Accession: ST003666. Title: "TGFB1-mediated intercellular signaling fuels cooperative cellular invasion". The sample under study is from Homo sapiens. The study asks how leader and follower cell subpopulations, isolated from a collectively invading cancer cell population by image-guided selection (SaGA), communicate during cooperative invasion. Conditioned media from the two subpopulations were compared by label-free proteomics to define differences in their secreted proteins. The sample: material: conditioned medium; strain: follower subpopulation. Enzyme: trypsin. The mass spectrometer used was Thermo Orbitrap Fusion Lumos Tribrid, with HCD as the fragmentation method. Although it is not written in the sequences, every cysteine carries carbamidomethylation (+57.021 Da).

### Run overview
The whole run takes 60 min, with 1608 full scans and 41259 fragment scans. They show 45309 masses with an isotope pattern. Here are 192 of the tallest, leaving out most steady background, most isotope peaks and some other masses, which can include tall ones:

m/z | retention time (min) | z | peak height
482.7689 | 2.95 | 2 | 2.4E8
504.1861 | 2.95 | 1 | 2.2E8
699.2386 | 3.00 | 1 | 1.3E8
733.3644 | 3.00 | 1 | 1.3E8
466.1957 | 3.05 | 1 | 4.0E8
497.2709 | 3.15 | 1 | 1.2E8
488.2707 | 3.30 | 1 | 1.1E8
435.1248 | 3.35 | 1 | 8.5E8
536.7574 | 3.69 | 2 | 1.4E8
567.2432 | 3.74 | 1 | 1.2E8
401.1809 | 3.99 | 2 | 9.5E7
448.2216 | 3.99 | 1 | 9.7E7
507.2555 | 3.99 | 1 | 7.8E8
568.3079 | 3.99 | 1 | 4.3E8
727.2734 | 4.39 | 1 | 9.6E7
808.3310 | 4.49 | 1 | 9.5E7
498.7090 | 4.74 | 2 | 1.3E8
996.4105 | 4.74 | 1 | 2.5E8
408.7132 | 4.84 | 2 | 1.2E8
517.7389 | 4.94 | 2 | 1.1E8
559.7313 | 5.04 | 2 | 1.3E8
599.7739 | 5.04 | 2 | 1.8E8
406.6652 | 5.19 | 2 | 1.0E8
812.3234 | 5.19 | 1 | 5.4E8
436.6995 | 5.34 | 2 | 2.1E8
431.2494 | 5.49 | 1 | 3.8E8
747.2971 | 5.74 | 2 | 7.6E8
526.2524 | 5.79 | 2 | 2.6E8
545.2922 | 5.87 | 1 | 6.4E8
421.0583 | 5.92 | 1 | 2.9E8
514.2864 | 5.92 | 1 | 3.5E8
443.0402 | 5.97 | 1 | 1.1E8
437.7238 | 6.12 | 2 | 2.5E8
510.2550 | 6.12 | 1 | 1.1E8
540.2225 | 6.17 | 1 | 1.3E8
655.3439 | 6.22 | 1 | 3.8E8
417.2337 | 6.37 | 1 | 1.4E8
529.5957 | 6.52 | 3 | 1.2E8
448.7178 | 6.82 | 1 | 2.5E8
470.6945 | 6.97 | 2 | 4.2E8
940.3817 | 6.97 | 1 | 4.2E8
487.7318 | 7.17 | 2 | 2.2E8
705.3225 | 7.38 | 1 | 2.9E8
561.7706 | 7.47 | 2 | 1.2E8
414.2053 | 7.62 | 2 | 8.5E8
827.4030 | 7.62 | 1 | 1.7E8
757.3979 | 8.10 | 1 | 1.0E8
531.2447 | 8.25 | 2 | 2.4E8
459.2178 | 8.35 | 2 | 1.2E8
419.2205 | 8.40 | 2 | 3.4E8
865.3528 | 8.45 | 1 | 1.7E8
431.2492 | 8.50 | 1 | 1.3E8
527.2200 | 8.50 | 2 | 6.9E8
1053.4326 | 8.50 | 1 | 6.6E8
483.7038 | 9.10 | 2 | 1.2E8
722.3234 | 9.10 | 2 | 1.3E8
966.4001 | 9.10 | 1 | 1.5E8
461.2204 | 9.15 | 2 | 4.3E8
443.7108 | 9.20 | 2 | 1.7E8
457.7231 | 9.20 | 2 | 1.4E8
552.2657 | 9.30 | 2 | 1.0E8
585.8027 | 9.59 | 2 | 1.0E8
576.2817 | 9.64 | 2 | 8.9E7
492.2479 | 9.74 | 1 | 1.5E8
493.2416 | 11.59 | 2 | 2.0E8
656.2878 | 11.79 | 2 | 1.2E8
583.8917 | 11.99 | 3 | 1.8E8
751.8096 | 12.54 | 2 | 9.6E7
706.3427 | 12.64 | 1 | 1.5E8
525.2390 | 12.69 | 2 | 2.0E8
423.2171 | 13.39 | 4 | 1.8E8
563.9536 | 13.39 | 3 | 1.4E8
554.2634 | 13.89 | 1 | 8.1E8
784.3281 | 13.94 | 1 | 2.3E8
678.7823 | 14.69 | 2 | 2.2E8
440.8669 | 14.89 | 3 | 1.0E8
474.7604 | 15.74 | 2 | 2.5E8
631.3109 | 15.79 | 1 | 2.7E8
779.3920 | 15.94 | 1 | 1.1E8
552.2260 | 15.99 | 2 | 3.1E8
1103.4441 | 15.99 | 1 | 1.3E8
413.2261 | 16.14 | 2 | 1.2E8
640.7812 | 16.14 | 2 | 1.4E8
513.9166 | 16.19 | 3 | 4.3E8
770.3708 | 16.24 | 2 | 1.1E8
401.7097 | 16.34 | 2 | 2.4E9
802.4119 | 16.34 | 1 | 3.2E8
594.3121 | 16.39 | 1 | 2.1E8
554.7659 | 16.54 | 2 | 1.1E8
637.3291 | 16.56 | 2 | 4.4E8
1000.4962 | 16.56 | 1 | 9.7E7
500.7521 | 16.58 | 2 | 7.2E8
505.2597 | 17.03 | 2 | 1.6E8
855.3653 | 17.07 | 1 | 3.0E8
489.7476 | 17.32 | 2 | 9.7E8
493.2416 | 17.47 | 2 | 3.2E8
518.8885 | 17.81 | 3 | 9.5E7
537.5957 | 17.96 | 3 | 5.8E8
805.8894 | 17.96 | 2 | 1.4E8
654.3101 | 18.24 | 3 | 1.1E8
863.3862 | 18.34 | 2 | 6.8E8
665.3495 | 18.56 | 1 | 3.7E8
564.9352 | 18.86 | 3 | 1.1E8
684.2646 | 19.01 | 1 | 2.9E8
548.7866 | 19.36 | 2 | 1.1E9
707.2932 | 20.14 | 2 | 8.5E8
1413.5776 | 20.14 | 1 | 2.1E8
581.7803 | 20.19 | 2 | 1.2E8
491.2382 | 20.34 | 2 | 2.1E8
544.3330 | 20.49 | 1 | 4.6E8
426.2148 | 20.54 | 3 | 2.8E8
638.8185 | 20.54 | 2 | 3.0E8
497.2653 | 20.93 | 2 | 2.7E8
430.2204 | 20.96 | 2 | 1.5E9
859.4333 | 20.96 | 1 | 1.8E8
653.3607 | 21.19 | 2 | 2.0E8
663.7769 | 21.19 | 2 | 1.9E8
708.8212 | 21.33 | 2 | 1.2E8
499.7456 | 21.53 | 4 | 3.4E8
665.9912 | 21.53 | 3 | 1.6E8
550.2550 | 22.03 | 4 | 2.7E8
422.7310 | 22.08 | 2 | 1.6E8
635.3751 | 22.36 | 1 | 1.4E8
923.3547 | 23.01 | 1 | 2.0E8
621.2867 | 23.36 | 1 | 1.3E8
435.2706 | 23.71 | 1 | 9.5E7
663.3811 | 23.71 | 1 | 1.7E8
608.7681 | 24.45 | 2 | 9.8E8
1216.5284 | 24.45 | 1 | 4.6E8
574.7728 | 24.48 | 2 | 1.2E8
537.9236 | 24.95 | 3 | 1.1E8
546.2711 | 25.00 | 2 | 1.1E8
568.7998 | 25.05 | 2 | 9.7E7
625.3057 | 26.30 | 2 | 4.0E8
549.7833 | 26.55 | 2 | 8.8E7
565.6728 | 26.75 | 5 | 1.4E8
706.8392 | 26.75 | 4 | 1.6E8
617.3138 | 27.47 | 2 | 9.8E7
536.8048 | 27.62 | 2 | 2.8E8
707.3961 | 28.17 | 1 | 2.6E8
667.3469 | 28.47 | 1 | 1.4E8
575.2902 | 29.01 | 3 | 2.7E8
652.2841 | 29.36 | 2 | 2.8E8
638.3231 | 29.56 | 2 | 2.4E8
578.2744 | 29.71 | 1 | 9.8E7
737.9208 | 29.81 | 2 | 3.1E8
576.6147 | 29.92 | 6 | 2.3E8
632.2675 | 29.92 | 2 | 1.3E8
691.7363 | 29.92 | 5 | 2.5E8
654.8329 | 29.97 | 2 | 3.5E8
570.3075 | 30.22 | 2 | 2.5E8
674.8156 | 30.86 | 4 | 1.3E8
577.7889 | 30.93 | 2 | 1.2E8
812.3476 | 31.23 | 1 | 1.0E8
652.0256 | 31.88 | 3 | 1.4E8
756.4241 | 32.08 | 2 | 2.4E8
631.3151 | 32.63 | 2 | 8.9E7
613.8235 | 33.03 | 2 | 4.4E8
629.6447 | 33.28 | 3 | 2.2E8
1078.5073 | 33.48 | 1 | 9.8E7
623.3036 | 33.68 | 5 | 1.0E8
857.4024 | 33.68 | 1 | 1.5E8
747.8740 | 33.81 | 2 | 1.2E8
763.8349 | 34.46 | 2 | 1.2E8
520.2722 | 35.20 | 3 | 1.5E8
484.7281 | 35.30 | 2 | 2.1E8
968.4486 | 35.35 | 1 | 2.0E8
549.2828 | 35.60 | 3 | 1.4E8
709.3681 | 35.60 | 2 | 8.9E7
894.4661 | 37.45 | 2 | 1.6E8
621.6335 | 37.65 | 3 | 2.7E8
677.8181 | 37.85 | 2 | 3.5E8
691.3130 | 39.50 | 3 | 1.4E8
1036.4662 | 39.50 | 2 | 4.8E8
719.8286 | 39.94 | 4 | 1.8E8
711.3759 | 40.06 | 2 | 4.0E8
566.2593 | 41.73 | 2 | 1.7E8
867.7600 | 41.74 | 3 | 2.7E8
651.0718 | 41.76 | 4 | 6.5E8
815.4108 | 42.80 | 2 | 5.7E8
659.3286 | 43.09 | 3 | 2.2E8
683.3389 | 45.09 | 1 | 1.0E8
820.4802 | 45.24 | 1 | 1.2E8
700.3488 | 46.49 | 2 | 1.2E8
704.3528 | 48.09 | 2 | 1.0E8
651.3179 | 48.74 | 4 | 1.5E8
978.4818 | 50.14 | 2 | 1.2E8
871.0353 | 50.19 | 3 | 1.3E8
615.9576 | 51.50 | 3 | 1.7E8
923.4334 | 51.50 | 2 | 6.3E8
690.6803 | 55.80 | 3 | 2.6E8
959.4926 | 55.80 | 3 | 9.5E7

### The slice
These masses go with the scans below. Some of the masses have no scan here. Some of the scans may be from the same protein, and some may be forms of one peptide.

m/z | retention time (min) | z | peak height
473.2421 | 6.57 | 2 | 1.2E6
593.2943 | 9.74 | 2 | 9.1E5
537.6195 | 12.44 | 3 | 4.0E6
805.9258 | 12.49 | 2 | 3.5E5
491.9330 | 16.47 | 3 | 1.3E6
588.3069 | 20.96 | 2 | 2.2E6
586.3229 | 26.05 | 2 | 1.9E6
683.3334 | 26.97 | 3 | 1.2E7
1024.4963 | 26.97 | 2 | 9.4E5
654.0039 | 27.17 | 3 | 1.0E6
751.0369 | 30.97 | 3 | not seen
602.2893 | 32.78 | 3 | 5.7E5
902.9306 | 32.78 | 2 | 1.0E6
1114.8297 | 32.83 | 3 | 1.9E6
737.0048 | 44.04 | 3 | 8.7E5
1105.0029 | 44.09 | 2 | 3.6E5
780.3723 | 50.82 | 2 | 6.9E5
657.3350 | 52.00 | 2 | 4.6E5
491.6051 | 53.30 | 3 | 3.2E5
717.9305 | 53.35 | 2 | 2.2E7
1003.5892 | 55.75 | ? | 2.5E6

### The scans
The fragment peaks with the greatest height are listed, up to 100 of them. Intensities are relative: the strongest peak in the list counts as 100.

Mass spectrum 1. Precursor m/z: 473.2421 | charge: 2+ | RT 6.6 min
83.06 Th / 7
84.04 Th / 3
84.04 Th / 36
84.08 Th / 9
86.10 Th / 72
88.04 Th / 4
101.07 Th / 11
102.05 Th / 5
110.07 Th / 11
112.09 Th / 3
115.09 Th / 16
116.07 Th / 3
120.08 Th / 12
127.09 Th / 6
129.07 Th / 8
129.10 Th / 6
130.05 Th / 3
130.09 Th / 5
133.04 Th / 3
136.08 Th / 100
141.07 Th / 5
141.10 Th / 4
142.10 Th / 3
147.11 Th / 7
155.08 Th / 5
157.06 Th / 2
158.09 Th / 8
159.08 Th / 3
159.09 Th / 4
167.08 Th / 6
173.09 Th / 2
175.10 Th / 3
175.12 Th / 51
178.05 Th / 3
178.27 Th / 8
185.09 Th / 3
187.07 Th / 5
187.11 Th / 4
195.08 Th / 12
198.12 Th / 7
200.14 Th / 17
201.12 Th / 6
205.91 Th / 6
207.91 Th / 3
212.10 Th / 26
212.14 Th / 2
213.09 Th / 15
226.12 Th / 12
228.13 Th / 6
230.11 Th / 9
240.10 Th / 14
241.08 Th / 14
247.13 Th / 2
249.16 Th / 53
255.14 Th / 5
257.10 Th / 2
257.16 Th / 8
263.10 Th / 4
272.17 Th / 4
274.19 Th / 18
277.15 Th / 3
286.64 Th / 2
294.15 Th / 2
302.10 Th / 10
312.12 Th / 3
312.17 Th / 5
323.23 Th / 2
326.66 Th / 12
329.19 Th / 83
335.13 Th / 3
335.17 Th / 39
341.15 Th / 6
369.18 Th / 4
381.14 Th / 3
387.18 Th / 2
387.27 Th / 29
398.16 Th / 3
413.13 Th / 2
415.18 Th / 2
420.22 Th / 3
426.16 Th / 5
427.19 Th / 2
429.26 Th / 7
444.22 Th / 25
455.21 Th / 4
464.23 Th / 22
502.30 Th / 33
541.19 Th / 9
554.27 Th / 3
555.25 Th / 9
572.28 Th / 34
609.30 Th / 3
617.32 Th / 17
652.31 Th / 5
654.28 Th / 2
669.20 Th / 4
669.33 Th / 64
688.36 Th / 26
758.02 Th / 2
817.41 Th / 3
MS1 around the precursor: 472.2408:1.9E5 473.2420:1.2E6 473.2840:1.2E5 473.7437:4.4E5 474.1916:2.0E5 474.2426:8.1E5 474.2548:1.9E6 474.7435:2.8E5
Candidates, best first:
#1 LYPQDGPR	99%
Ions assigned: Imm-Q-NH3 at 84.04 | Imm-L/I at 86.10 | Imm-D at 88.04 | Imm-Q at 101.07 | Imm-R-NH3 at 112.09 | int. GP-CO at 127.09 | Imm-Y at 136.08 | int. GP at 155.08 | y1-NH3+ at 158.09 | y1+ at 175.12 | int. PQ-CO at 198.12 | int. PQ at 226.12 | a2+ at 249.16 | y2-NH3+ at 255.14 | y2+ at 272.17 | b2+ at 277.15 | y5++ at 286.64 | y3-NH3+ at 312.17 | y6-NH3++ at 326.66 | y3+ at 329.19 | y6++ at 335.17 | int. PQD at 341.15 | int. PQDG at 398.16 | y4-NH3+ at 427.19 | y4+ at 444.22 | y5-H2O+ at 554.27 | y5-NH3+ at 555.25 | y5+ at 572.28 | y6-NH3+ at 652.31 | y6+ at 669.33

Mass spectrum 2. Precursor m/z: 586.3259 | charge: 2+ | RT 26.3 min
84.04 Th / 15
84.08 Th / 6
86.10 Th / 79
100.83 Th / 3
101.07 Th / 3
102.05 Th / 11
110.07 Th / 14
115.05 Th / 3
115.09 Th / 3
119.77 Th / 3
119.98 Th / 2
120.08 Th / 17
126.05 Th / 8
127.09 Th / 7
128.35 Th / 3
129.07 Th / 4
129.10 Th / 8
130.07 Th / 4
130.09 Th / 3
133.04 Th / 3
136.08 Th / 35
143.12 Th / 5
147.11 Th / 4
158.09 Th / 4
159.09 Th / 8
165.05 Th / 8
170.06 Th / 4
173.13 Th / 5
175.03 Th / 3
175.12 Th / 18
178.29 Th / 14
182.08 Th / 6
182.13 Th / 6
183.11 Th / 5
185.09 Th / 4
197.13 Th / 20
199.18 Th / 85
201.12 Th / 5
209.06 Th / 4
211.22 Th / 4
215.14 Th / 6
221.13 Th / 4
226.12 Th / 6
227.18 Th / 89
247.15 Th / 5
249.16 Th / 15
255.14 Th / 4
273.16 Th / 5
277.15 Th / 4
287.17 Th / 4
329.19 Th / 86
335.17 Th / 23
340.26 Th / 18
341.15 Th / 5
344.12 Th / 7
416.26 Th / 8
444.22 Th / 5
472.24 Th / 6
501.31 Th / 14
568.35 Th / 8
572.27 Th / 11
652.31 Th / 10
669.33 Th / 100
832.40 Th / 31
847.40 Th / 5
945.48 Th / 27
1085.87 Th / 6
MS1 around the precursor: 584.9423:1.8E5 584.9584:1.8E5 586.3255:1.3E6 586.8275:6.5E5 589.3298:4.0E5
Relative to scan 1, this peptide measures about 226.17 Da heavier. Recurring here: that scan's y1+, y3+, y4+, y5+, y6+ and y6++.
Candidates, best first:
#1 LLLYPQDGPR	99%
Ions assigned: Imm-Q-NH3 at 84.04 | Imm-L/I at 86.10 | Imm-Q at 101.07 | Imm-Y at 136.08 | y1-NH3+ at 158.09 | y1+ at 175.12 | a2+ at 199.18 | int. PQ at 226.12 | b2+ at 227.18 | int. LY-CO at 249.16 | y2-NH3+ at 255.14 | int. LY at 277.15 | y3+ at 329.19 | y6++ at 335.17 | b3+ at 340.26 | int. PQD at 341.15 | y4+ at 444.22 | y5+ at 572.27 | y6-NH3+ at 652.31 | y6+ at 669.33 | y7+ at 832.40 | y8+ at 945.48

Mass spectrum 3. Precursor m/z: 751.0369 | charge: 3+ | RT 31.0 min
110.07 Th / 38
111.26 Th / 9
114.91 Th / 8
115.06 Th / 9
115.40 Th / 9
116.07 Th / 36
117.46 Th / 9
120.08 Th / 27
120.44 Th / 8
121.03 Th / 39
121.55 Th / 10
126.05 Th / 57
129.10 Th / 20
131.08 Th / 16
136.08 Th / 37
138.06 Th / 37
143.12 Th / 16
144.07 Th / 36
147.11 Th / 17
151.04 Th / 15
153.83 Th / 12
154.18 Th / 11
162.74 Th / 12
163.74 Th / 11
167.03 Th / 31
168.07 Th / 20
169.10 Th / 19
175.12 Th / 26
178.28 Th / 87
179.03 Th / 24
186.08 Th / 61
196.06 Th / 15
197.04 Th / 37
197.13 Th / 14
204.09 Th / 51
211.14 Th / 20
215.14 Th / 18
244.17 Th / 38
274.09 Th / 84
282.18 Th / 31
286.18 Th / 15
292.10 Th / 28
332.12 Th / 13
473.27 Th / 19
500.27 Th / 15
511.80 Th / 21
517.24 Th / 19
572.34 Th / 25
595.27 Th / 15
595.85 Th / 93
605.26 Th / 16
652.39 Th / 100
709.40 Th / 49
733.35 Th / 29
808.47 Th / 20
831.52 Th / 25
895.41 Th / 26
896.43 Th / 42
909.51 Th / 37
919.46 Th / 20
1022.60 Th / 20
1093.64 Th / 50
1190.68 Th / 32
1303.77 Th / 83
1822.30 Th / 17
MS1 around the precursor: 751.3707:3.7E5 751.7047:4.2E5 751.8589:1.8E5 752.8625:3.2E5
Candidates, best first:
#1 LPALTVHVTQPK plus O-linked sugar of composition HexNAc1Hex1NeuAc2 (+947.323 Da), site not determined	90%
Ions assigned: Imm-H at 110.07 | y1-H2O+ at 129.10 | oxonium HexNAc fragment at 138.06 | oxonium HexNAc fragment at 144.07 | y1+ at 147.11 | oxonium HexNAc-2H2O at 168.07 | int. PA at 169.10 | oxonium HexNAc-H2O at 186.08 | int. LT-H2O at 197.13 | oxonium HexNAc at 204.09 | b2+ at 211.14 | int. LT at 215.14 | y2+ at 244.17 | oxonium NeuAc-H2O at 274.09 | b3+ at 282.18 | int. ALT at 286.18 | oxonium NeuAc at 292.10 | y4+ at 473.27 | y9++ at 511.80 | y5+ at 572.34 | y11++ at 595.85 | Y0++ at 652.39 | y6+ at 709.40 | y7+ at 808.47 | b8+ at 831.52 | y8+ at 909.51 | y9+ at 1022.60 | y10+ at 1093.64 | y11+ at 1190.68 | Y0+ at 1303.77

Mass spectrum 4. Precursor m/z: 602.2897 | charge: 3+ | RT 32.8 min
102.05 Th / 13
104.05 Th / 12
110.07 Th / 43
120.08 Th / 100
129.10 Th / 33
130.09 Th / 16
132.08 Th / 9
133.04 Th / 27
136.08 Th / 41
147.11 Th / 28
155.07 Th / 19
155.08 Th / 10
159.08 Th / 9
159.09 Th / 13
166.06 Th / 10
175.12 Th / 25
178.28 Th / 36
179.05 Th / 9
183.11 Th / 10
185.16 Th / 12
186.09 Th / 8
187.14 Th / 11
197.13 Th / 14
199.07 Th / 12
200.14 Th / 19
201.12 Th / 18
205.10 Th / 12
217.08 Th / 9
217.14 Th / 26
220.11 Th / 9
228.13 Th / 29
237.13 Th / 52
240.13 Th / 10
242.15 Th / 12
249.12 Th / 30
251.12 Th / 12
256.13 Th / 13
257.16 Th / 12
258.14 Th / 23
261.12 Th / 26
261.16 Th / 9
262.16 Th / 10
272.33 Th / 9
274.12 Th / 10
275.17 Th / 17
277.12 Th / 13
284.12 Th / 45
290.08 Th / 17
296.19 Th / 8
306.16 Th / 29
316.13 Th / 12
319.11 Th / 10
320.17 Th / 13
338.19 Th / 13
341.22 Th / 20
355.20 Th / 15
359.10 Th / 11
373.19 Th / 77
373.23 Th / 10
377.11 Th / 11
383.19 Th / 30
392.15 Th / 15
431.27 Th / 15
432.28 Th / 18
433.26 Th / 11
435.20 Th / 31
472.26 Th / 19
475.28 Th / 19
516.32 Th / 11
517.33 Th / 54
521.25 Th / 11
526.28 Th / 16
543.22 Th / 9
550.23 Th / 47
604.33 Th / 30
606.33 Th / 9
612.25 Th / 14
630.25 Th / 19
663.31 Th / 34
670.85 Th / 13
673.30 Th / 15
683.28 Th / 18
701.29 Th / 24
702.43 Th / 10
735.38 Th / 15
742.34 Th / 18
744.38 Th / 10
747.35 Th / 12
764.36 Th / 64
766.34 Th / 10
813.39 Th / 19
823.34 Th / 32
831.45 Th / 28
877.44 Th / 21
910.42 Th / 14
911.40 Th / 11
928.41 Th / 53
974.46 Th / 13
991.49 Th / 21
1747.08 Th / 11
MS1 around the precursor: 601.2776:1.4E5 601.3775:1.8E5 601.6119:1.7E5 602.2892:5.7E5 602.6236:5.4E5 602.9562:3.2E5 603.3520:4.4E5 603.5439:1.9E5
Candidates, best first:
#1 PGEVCSALNLCESLQK	99%
Ions assigned: Imm-E at 102.05 | y1-H2O+ at 129.10 | y1-NH3+ at 130.09 | Imm-C(cam) at 133.04 | y1+ at 147.11 | b2+ at 155.08 | a3+ at 256.13 | y2-H2O+ at 257.16 | y2-NH3+ at 258.14 | y2+ at 275.17 | b3+ at 284.12 | int. CSA at 319.11 | int. LNL at 341.22 | a4+ at 355.20 | int. CES-H2O at 359.10 | int. CES at 377.11 | b4+ at 383.19 | b5+ at 543.22 | y5+ at 604.33 | b6-H2O+ at 612.25 | b6+ at 630.25 | b7-H2O+ at 683.28 | b7+ at 701.29 | y6+ at 764.36 | y7+ at 877.44 | b9-NH3+ at 911.40 | b9+ at 928.41 | y8-NH3+ at 974.46 | y8+ at 991.49

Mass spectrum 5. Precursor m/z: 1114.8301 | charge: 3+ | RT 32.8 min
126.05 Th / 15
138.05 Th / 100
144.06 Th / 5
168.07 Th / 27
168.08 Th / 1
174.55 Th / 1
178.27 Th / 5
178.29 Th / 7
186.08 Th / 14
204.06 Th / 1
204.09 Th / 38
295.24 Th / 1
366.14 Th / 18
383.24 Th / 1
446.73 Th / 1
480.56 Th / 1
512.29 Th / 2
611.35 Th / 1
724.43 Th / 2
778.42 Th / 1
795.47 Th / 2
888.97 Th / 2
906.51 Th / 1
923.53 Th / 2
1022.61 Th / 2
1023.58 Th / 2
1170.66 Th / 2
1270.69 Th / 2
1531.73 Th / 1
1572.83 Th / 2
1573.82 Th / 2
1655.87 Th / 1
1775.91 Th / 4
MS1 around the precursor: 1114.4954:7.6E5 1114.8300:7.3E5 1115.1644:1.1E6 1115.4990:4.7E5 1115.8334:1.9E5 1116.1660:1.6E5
Candidates, best first:
#1 TNSTFVQALVEHVK, glycosylated (about 1769 Da of glycan, composition uncertain), taking the precursor as the M+1 isotope peak	90%
Ions assigned: oxonium HexNAc fragment at 138.05 | oxonium HexNAc fragment at 144.06 | oxonium HexNAc-2H2O at 168.07 | oxonium HexNAc-H2O at 186.08 | oxonium HexNAc at 204.09 | oxonium HexHexNAc at 366.14 | y3+ at 383.24 | y4+ at 512.29 | y5+ at 611.35 | y6+ at 724.43 | y7+ at 795.47 | y8-NH3+ at 906.51 | y8+ at 923.53 | y9+ at 1022.61 | y11+ at 1270.69 | Y0+ at 1572.83 | Y0+ M+1 at 1573.82 | Y1+ at 1775.91

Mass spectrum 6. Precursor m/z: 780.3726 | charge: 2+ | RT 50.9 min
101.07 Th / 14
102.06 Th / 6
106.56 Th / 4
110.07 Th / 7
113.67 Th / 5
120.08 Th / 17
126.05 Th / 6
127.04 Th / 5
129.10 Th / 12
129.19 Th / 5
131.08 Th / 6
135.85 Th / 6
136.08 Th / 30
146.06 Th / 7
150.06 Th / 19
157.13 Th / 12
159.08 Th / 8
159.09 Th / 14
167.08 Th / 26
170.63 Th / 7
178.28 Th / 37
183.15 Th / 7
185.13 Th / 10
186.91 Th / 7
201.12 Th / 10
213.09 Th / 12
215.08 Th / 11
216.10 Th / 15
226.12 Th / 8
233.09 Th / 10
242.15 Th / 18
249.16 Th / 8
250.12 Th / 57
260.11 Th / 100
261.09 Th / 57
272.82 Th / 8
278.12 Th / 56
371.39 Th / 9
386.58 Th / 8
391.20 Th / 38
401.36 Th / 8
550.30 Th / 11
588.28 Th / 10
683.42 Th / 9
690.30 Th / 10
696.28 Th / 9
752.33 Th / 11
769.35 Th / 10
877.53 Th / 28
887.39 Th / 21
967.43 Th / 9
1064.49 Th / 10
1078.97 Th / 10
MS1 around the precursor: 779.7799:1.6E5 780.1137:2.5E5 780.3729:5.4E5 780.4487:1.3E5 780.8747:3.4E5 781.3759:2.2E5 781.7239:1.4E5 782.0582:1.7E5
Candidates, best first:
#1 NYISQYSEIAIQM	75%
Ions assigned: Imm-Q at 101.07 | Imm-E at 102.06 | Imm-Y at 136.08 | y1+ at 150.06 | int. IA-CO at 157.13 | int. IA at 185.13 | int. IS at 201.12 | int. SQ at 216.10 | int. IQ at 242.15 | a2+ at 250.12 | b2-H2O+ at 260.11 | b2-NH3+ at 261.09 | b2+ at 278.12 | b3+ at 391.20 | b5-H2O+ at 588.28 | b6-NH3+ at 752.33 | b6+ at 769.35 | b8-H2O+ at 967.43 | y9-H2O+ at 1064.49

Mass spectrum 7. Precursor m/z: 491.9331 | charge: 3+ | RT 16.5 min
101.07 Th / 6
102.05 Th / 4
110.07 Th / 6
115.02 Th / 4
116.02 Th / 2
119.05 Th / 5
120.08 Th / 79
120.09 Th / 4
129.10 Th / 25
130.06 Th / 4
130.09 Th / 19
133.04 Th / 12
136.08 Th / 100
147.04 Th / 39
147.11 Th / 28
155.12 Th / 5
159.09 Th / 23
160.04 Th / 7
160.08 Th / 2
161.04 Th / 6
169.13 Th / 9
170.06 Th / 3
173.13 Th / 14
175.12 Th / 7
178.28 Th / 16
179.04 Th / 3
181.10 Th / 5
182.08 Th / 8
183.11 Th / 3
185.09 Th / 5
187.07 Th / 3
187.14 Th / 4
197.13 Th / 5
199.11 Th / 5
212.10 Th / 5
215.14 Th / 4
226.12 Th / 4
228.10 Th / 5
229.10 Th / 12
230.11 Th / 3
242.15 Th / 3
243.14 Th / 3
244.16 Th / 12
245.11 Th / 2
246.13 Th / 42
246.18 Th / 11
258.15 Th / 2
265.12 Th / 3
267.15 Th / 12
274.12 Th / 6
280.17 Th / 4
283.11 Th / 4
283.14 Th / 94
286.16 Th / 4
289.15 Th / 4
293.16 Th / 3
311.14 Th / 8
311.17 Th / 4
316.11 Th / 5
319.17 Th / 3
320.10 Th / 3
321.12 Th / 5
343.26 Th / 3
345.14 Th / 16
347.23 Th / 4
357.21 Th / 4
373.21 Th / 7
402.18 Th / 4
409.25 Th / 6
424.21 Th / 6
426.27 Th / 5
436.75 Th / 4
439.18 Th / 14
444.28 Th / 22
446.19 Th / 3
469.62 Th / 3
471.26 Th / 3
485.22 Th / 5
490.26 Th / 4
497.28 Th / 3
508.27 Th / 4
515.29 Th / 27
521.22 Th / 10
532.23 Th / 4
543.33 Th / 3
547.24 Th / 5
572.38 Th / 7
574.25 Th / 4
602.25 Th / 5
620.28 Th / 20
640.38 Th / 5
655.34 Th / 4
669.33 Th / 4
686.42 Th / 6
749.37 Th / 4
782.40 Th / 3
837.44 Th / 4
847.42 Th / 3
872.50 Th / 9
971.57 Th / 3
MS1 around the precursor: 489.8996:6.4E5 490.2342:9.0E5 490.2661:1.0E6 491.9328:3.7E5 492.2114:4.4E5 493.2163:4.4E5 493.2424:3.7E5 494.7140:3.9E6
Candidates, best first:
#1 CLQTVWNKPTVK	99%
Ions assigned: Imm-Q at 101.07 | y1-H2O+ at 129.10 | y1-NH3+ at 130.09 | a1+ at 133.04 | y1+ at 147.11 | Imm-W at 159.09 | a2+ at 246.13 | y2+ at 246.18 | b2+ at 274.12 | y3+ at 347.23 | b3+ at 402.18 | y4-H2O+ at 426.27 | y7++ at 436.75 | y4+ at 444.28 | b4-H2O+ at 485.22 | y5+ at 572.38 | b11-H2O++ at 655.34 | y6+ at 686.42 | y7+ at 872.50 | y8+ at 971.57

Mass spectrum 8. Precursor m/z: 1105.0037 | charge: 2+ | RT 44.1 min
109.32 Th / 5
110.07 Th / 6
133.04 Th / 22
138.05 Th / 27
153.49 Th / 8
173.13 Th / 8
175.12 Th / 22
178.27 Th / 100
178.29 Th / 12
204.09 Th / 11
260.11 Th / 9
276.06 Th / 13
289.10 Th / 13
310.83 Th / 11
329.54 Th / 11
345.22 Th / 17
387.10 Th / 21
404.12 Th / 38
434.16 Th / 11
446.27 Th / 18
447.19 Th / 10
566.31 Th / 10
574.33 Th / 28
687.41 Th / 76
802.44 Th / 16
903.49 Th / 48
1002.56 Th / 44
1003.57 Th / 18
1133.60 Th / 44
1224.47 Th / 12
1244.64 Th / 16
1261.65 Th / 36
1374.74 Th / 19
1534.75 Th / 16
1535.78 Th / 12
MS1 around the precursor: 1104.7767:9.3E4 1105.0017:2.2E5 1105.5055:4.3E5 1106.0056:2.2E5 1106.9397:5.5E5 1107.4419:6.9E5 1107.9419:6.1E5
Candidates, best first:
#1 GDVCQDCIQMVTDIQTAVR	99%
Ions assigned: Imm-C(cam) at 133.04 | y1+ at 175.12 | int. VC at 260.11 | int. DC at 276.06 | int. CQ at 289.10 | y3+ at 345.22 | int. CQD at 404.12 | y4+ at 446.27 | int. MVTD at 447.19 | y5+ at 574.33 | y6+ at 687.41 | y7+ at 802.44 | y8+ at 903.49 | y9+ at 1002.56 | y10+ at 1133.60 | y11+ at 1261.65 | y12+ at 1374.74

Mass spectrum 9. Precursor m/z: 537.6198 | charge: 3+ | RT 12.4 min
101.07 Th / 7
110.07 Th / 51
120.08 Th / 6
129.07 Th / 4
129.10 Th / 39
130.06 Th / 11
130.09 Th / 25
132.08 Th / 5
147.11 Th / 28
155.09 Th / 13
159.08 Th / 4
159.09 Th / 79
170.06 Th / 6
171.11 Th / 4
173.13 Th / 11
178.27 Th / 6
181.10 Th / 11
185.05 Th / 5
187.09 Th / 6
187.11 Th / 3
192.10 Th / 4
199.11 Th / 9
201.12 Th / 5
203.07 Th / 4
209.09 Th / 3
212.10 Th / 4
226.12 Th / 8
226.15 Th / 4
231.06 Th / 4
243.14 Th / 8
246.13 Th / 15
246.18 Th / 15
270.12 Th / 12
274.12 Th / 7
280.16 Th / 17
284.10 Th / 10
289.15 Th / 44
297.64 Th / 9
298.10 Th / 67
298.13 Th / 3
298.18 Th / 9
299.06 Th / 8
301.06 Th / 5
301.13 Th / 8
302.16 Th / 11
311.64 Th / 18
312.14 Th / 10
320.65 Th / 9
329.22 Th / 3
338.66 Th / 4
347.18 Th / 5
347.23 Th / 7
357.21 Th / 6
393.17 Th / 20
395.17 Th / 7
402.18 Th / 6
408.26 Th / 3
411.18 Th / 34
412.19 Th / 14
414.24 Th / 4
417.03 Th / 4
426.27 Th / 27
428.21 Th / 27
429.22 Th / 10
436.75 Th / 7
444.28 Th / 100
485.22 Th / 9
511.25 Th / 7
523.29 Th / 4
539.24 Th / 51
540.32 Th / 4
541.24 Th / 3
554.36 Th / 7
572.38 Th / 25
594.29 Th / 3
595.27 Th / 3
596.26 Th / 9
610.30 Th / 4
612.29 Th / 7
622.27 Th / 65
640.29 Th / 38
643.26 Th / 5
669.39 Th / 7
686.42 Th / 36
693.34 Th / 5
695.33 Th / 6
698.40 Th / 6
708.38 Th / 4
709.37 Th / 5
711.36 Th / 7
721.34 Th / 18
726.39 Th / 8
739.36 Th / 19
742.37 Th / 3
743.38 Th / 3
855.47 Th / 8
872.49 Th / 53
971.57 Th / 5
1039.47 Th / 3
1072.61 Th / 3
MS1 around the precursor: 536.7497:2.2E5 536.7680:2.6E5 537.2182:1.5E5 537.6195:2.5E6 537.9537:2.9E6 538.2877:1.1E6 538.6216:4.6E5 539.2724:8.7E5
Compared with scan 7, this peptide measures about 137.06 Da heavier. Shared peaks include that scan's y2+, y3+, y4+, y5+, y6+, y7+, y7++ and y8+. Moved by the same mass: that scan's b2+ to 411.18 (b3+ here), b3+ to 539.24 (b4+ here).
Candidates, best first:
#1 HCLQTVWNKPTVK	99%
Ions assigned: Imm-Q at 101.07 | Imm-H at 110.07 | y1-H2O+ at 129.10 | y1-NH3+ at 130.09 | y1+ at 147.11 | Imm-W at 159.09 | int. PT-CO at 171.11 | int. TV-CO at 173.13 | int. PT-H2O at 181.10 | int. PT at 199.11 | int. TV at 201.12 | int. KP at 226.15 | int. NK at 243.14 | int. CL-CO at 246.13 | y2+ at 246.18 | b4++ at 270.12 | int. CL at 274.12 | int. PTV-H2O at 280.16 | b2+ at 298.10 | int. PTV at 298.18 | int. WN at 301.13 | b5-H2O++ at 311.64 | b5++ at 320.65 | y3-H2O+ at 329.22 | y3+ at 347.23 | b3-H2O+ at 393.17 | int. CLQ at 402.18 | b3+ at 411.18 | y4-H2O+ at 426.27 | y7++ at 436.75 | y4+ at 444.28 | a4+ at 511.25 | b4+ at 539.24 | y5-H2O+ at 554.36 | y5+ at 572.38 | a5+ at 612.29 | b5-H2O+ at 622.27 | b5+ at 640.29 | y6-NH3+ at 669.39 | y6+ at 686.42 | a6+ at 711.36 | b6-H2O+ at 721.34 | b6+ at 739.36 | y7-NH3+ at 855.47 | y7+ at 872.49 | y8+ at 971.57 | b8+ at 1039.47 | y9+ at 1072.61

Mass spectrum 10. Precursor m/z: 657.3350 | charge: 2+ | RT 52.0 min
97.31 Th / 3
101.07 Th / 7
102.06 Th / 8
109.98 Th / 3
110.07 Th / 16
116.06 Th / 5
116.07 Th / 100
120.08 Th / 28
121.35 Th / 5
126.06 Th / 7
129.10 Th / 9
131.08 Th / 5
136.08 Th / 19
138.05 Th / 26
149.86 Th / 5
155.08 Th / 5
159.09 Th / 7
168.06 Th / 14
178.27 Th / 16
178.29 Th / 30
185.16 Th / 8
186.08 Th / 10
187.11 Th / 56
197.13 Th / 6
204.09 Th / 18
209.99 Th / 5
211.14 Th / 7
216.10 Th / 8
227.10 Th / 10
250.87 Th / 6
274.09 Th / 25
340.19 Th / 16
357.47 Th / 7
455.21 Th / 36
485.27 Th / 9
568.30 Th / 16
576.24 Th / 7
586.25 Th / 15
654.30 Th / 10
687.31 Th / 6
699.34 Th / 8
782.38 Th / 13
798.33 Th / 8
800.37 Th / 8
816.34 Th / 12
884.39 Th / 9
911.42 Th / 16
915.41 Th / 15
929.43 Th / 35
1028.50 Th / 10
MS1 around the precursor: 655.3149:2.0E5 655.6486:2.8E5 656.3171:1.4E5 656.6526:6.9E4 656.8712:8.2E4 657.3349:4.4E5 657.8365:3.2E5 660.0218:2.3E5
Candidates, best first:
#1 IPELDMTEVVAP	99%
Ions assigned: Imm-E at 102.06 | y1+ at 116.07 | y2+ at 187.11 | b2+ at 211.14 | b3+ at 340.19 | int. PELD at 455.21 | b5+ at 568.30 | int. PELDM at 586.25 | int. PELDMT at 687.31 | b6+ at 699.34 | b7-H2O+ at 782.38 | b8-H2O+ at 911.42 | b8+ at 929.43 | b9+ at 1028.50

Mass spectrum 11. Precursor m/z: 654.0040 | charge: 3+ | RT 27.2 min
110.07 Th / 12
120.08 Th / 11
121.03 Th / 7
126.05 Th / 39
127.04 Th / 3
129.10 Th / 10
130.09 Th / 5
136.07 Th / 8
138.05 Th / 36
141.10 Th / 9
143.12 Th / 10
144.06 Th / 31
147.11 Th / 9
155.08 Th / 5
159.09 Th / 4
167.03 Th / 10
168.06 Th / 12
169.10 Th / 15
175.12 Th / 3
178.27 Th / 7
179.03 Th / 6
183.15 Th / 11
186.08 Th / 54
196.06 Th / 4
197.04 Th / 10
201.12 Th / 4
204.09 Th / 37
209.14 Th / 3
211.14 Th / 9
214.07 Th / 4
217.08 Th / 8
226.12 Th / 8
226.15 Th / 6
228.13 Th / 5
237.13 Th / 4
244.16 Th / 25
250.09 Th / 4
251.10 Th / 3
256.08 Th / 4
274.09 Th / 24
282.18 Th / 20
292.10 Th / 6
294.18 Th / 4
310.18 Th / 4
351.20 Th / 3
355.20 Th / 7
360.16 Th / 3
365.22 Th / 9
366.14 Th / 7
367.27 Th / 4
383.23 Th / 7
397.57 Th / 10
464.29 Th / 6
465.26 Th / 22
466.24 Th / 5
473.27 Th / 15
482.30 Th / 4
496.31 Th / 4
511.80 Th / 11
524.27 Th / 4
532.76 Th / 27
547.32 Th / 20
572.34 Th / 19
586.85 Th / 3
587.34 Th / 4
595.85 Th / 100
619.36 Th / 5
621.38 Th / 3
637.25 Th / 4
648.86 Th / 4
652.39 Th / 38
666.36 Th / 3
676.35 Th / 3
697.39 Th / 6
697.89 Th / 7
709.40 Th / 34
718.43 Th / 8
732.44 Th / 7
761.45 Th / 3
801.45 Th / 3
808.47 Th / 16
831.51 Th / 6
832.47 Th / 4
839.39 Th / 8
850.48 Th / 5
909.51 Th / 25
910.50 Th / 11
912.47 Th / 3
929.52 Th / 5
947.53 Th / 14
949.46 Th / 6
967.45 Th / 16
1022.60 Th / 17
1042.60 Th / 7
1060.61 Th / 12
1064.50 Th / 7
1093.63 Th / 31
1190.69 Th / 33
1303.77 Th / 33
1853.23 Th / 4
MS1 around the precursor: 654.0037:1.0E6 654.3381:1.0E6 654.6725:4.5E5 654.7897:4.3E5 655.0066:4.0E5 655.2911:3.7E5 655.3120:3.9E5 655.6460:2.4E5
Candidates, best first:
#1 LPALTVHVTQPK plus O-linked sugar of composition HexNAc1Hex1NeuAc1 (+656.228 Da), site not determined	90%
Ions assigned: Imm-H at 110.07 | y1-H2O+ at 129.10 | y1-NH3+ at 130.09 | oxonium HexNAc fragment at 138.05 | int. PA-CO at 141.10 | oxonium HexNAc fragment at 144.06 | y1+ at 147.11 | oxonium HexNAc-2H2O at 168.06 | int. PA at 169.10 | a2+ at 183.15 | oxonium HexNAc-H2O at 186.08 | int. TV at 201.12 | oxonium HexNAc at 204.09 | int. VH-CO at 209.14 | b2+ at 211.14 | int. QP at 226.12 | y2-H2O+ at 226.15 | y4-H2O++ at 228.13 | int. VH at 237.13 | y2+ at 244.16 | oxonium NeuAc-H2O at 274.09 | b3+ at 282.18 | oxonium NeuAc at 292.10 | y6++ at 355.20 | y10+++ at 365.22 | oxonium HexHexNAc at 366.14 | int. PALT at 383.23 | y11+++ at 397.57 | int. HVTQ at 466.24 | y4+ at 473.27 | int. PALTV at 482.30 | b5+ at 496.31 | y9++ at 511.80 | y10++ at 547.32 | y5+ at 572.34 | y11-H2O++ at 586.85 | y11++ at 595.85 | int. PALTVH at 619.36 | Y0++ at 652.39 | y6+ at 709.40 | b7+ at 732.44 | y7+ at 808.47 | b8+ at 831.51 | y8+ at 909.51 | y9+ at 1022.60 | b10-H2O+ at 1042.60 | b10+ at 1060.61 | y10+ at 1093.63 | y11+ at 1190.69 | Y0+ at 1303.77

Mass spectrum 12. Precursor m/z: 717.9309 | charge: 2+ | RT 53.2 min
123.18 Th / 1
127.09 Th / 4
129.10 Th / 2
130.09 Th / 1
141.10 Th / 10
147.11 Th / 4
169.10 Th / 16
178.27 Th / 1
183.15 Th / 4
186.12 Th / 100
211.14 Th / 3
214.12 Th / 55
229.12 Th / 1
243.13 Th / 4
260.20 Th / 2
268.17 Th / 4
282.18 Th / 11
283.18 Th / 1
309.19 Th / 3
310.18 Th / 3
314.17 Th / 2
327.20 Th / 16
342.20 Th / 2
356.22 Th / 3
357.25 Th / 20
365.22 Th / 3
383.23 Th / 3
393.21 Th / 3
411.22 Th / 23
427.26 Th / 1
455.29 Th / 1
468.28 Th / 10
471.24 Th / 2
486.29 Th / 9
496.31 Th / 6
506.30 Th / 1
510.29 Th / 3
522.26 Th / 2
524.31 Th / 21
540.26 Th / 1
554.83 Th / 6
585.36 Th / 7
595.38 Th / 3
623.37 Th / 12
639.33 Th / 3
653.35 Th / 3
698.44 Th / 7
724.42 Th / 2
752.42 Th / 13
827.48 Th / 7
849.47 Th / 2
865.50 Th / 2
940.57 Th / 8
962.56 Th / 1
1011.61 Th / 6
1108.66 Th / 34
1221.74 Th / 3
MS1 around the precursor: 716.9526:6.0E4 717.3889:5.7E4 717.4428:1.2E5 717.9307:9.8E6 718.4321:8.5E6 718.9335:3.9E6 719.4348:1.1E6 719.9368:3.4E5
Candidates, best first:
#1 NVIPALELVEPIK	99%
Ions assigned: y1-H2O+ at 129.10 | y1-NH3+ at 130.09 | int. PA-CO at 141.10 | y1+ at 147.11 | int. PA at 169.10 | int. IP-CO at 183.15 | a2+ at 186.12 | int. IP at 211.14 | b2+ at 214.12 | int. VE at 229.12 | int. LE at 243.13 | y2+ at 260.20 | int. IPA at 282.18 | b3-H2O+ at 309.19 | b3-NH3+ at 310.18 | int. ALE at 314.17 | b3+ at 327.20 | int. ELV at 342.20 | int. LEL at 356.22 | y3+ at 357.25 | int. PALE at 411.22 | int. ALEL at 427.26 | int. LELV at 455.29 | y4-H2O+ at 468.28 | int. ELVE at 471.24 | y4+ at 486.29 | int. PALEL at 524.31 | y10++ at 554.83 | y5+ at 585.36 | int. PALELV at 623.37 | y6+ at 698.44 | y7+ at 827.48 | y8+ at 940.57 | y9+ at 1011.61 | y10+ at 1108.66 | y11+ at 1221.74

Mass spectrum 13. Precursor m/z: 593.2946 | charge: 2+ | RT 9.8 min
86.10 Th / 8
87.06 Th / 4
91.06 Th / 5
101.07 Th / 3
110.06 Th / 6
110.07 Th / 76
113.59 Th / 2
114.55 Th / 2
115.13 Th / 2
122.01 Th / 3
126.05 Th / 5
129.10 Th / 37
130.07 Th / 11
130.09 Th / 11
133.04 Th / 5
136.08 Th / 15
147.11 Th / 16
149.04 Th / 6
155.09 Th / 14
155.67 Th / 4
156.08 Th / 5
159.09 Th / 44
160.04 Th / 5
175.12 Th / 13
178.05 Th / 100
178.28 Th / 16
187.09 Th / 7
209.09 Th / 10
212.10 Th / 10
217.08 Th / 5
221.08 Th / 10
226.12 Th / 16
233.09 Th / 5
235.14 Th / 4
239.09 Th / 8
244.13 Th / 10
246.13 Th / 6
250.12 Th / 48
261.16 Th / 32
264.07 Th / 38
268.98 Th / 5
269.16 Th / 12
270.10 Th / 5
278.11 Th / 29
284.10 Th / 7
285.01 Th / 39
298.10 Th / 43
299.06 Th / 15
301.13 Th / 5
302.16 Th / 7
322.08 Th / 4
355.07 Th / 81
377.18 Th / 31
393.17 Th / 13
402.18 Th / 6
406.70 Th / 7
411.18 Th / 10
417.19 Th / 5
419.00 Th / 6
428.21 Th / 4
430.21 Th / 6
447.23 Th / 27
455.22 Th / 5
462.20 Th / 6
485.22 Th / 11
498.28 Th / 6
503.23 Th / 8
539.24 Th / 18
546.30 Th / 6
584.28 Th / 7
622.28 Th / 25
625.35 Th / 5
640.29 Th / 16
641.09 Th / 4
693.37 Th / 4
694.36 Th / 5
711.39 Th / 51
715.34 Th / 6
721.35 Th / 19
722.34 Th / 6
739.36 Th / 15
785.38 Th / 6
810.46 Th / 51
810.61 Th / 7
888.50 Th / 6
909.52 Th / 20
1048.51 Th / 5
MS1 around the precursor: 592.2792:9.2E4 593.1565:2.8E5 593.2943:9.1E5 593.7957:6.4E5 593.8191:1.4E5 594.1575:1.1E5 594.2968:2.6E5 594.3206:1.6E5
Against scan 9, the neutral mass is about 425.26 Da lighter. Shared peaks include that scan's b2+, b3+, b4+, b5+, b6+ and y1+. Shifted by that mass: that scan's y6+ to 261.16 (y2+ here), y7+ to 447.23 (y3+ here), y8+ to 546.30 (y4+ here).
Candidates, best first:
#1 HCLQTVWNK	99%
Ions assigned: Imm-L/I at 86.10 | Imm-N at 87.06 | Imm-Q at 101.07 | Imm-H at 110.07 | y1-H2O+ at 129.10 | y1-NH3+ at 130.09 | Imm-C(cam) at 133.04 | y1+ at 147.11 | Imm-W at 159.09 | y2-NH3+ at 244.13 | y2+ at 261.16 | a2+ at 270.10 | b2+ at 298.10 | b3-H2O+ at 393.17 | int. CLQ at 402.18 | b3+ at 411.18 | y3-NH3+ at 430.21 | y3+ at 447.23 | int. CLQT at 503.23 | b4+ at 539.24 | y4+ at 546.30 | precursor-H2O++ at 584.28 | b5-H2O+ at 622.28 | b5+ at 640.29 | b6-H2O+ at 721.35 | b6+ at 739.36 | y7+ at 888.50 | y8+ at 1048.51

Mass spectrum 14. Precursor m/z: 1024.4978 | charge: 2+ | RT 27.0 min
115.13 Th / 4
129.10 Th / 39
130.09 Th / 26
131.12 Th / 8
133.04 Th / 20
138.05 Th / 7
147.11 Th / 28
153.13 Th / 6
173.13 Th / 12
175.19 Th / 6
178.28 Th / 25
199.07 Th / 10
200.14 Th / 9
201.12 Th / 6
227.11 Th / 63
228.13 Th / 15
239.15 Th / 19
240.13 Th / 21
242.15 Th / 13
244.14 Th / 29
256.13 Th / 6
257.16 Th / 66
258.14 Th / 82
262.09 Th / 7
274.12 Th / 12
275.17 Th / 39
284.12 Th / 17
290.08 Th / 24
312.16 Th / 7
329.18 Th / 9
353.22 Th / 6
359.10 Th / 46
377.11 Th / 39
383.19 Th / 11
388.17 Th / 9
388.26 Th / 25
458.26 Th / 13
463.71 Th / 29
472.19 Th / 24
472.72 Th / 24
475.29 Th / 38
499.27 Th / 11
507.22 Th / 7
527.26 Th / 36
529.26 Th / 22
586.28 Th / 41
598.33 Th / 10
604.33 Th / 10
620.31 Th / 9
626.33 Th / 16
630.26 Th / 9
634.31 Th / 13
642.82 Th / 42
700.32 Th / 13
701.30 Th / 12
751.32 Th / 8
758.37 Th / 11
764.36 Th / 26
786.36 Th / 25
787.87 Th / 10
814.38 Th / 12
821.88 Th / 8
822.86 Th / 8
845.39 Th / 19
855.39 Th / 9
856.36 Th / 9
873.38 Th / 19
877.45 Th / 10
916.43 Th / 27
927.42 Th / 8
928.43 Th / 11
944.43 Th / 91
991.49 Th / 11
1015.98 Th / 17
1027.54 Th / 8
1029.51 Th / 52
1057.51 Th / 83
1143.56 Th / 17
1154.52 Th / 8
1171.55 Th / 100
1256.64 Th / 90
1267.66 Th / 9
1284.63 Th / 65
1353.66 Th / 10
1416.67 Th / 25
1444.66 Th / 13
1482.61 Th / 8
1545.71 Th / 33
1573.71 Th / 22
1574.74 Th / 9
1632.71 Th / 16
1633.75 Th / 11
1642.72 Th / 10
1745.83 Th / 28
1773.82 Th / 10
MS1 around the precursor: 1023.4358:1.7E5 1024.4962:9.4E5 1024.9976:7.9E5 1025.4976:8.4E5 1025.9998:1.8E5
Relative to scan 4, this peptide measures about 243.13 Da heavier. Recurring here: scan 4's y1+, y2+, y5+, y6+, y7+ and y8+. Moved by the same mass: scan 4's b3+ to 527.26 (b5+ here), b4+ to 626.33 (b6+ here), b5+ to 786.36 (b7+ here), b6+ to 873.38 (b8+ here), b7+ to 944.43 (b9+ here).
Candidates, best first:
#1 SRPGEVCSALNLCESLQK	99%
Ions assigned: y1-H2O+ at 129.10 | y1-NH3+ at 130.09 | Imm-C(cam) at 133.04 | y1+ at 147.11 | int. SL-CO at 173.13 | int. LN-CO at 200.14 | int. SL at 201.12 | b2-NH3+ at 227.11 | int. LN at 228.13 | int. LQ at 242.15 | b2+ at 244.14 | y2-H2O+ at 257.16 | y2-NH3+ at 258.14 | int. CE-CO at 262.09 | int. LC at 274.12 | y2+ at 275.17 | int. PGE at 284.12 | int. CE at 290.08 | int. SLQ at 329.18 | int. CES-H2O at 359.10 | int. CES at 377.11 | int. PGEV at 383.19 | int. NLC at 388.17 | y3+ at 388.26 | y4-NH3+ at 458.26 | b9-H2O++ at 463.71 | b9++ at 472.72 | y4+ at 475.29 | b5+ at 527.26 | b10++ at 529.26 | b11++ at 586.28 | a6+ at 598.33 | y5+ at 604.33 | b6+ at 626.33 | int. PGEVCS at 630.26 | b12-NH3++ at 634.31 | b12++ at 642.82 | a7+ at 758.37 | y6+ at 764.36 | b7+ at 786.36 | y15-H2O++ at 845.39 | b8-NH3+ at 856.36 | b8+ at 873.38 | y7+ at 877.45 | a9+ at 916.43 | b9+ at 944.43 | y8+ at 991.49 | precursor-NH3++ at 1015.98 | a10+ at 1029.51 | b10+ at 1057.51 | a11+ at 1143.56 | b11-NH3+ at 1154.52 | b11+ at 1171.55 | a12+ at 1256.64 | b12+ at 1284.63 | a13+ at 1416.67 | b13+ at 1444.66 | a14+ at 1545.71 | b14+ at 1573.71 | y14-NH3+ at 1633.75 | b15-H2O+ at 1642.72 | a16+ at 1745.83 | b16+ at 1773.82

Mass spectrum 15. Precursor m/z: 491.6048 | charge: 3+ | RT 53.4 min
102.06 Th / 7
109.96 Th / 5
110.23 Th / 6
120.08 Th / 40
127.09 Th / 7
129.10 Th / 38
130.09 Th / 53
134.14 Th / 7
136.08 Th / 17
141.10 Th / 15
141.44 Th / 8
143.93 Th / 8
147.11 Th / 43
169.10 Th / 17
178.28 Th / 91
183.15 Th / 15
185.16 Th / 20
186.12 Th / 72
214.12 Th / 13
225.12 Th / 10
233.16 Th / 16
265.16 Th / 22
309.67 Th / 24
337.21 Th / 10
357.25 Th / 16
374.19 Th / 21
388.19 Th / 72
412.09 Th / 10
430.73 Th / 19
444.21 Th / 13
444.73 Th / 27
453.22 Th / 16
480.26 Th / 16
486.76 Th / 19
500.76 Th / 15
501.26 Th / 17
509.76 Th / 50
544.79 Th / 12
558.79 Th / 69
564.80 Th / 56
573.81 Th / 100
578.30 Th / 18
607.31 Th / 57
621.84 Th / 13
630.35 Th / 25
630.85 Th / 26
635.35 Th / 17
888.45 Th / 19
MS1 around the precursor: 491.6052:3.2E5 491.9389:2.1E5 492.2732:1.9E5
Candidates, best first:
#1 NVIPALELVEPIK with a calcium ion in place of two protons (+37.947 Da) (unlocalised)	40%
Ions assigned: Imm-E at 102.06 | y1-H2O+ at 129.10 | y1-NH3+ at 130.09 | y1+ at 147.11 | a2+ at 186.12 | b2+ at 214.12 | y3+ at 357.25 | y10-H2O++ at 564.80 | y10++ at 573.81 | y11-NH3++ at 621.84 | y11++ at 630.35 | y11++ M+1 at 630.85 | b8+ at 888.45

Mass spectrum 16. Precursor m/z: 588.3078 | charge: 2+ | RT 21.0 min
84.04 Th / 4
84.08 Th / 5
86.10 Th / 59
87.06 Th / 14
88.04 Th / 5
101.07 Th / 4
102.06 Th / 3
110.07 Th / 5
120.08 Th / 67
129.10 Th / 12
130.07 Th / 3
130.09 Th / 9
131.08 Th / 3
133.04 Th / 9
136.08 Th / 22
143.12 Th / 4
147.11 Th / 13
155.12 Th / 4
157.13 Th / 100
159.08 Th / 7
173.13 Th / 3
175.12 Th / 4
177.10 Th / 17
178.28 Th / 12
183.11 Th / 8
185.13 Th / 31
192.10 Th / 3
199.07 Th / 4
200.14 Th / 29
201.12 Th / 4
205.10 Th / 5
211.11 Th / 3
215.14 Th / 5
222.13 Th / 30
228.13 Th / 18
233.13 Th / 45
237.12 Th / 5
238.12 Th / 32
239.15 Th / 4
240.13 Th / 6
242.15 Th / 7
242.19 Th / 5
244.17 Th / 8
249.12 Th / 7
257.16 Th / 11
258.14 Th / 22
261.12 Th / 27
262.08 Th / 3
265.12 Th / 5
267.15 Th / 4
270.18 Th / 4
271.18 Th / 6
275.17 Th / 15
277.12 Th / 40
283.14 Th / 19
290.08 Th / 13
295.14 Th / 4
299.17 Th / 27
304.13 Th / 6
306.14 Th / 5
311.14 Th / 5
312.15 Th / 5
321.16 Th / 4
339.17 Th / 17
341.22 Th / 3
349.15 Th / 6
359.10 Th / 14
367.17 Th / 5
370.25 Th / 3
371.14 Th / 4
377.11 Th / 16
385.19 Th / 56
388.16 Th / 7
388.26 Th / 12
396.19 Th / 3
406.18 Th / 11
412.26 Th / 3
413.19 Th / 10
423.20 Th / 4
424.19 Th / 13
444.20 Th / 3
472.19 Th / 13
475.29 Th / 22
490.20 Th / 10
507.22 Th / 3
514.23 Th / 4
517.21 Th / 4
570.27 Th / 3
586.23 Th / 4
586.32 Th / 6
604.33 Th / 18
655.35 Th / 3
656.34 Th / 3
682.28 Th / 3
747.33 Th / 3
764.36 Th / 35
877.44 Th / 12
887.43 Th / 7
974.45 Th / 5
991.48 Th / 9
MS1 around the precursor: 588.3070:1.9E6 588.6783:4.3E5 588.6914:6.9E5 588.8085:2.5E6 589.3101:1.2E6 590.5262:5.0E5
Against scan 4, the neutral mass is about 629.25 Da lighter. Shared peaks include scan 4's y1+, y2+, y5+, y6+ and y7+. Moved by the same mass: scan 4's b9+ to 299.17 (b3+ here).
Candidates, best first:
#1 ALNLCESLQK	99%
Ions assigned: Imm-E-H2O at 84.04 | Imm-K-NH3 at 84.08 | Imm-L/I at 86.10 | Imm-N at 87.06 | Imm-Q at 101.07 | Imm-E at 102.06 | y1-H2O+ at 129.10 | y1-NH3+ at 130.09 | Imm-C(cam) at 133.04 | y1+ at 147.11 | a2+ at 157.13 | b2+ at 185.13 | y2-H2O+ at 257.16 | y2-NH3+ at 258.14 | y2+ at 275.17 | b3+ at 299.17 | int. LNL at 341.22 | int. CES-H2O at 359.10 | int. CES at 377.11 | int. NLC at 388.16 | y3+ at 388.26 | b4+ at 412.26 | y4+ at 475.29 | int. LCES at 490.20 | int. NLCE at 517.21 | y5-H2O+ at 586.32 | y5+ at 604.33 | y6-NH3+ at 747.33 | y6+ at 764.36 | y7+ at 877.44

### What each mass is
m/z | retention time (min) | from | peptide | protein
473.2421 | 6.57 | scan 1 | LYPQDGPR | PSAP
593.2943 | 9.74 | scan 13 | HCLQTVWNK | PSAP
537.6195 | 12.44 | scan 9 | HCLQTVWNKPTVK | PSAP
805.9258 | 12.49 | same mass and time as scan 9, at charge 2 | HCLQTVWNKPTVK | PSAP
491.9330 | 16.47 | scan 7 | CLQTVWNKPTVK | PSAP
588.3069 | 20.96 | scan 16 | ALNLCESLQK | PSAP
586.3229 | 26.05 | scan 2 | LLLYPQDGPR | PSAP
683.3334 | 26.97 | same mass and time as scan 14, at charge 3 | SRPGEVCSALNLCESLQK | PSAP
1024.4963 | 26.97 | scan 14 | SRPGEVCSALNLCESLQK | PSAP
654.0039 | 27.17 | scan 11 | LPALTVHVTQPK with O-linked sugar of composition HexNAc1Hex1NeuAc1 (+656.228 Da); the site is not settled | PSAP
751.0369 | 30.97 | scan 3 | LPALTVHVTQPK and O-linked sugar of composition HexNAc1Hex1NeuAc2 (+947.323 Da), position not fixed by the fragments | PSAP
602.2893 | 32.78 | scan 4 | PGEVCSALNLCESLQK | PSAP
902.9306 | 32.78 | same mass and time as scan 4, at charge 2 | PGEVCSALNLCESLQK | PSAP
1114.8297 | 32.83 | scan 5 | TNSTFVQALVEHVK, glycosylated (about 1769 Da of glycan, composition uncertain), taking the precursor as the M+1 isotope peak | PSAP
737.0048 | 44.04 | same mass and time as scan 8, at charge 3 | GDVCQDCIQMVTDIQTAVR | PSAP
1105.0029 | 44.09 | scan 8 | GDVCQDCIQMVTDIQTAVR | PSAP
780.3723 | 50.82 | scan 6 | NYISQYSEIAIQM (uncertain) | PSAP, if the peptide is right
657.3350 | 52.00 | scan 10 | IPELDMTEVVAP | PSAP
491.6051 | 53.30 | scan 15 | NVIPALELVEPIK plus a calcium ion in place of two protons (+37.947 Da), site not determined (only a guess) | PSAP, if the peptide is right
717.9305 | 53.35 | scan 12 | NVIPALELVEPIK | PSAP
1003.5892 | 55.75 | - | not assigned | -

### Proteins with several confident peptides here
- Scans 1, 2, 3, 4, 5, 7, 8, 9, 10, 11, 12, 13, 14 and 16: 13 peptides of Prosaposin (PSAP, P07602). These scans cover residues 47-59, 126-143, 159-170, 177-186, 195-227, 291-303 and 393-404 of its 524 residues. Scans 6 and 15 may belong here too.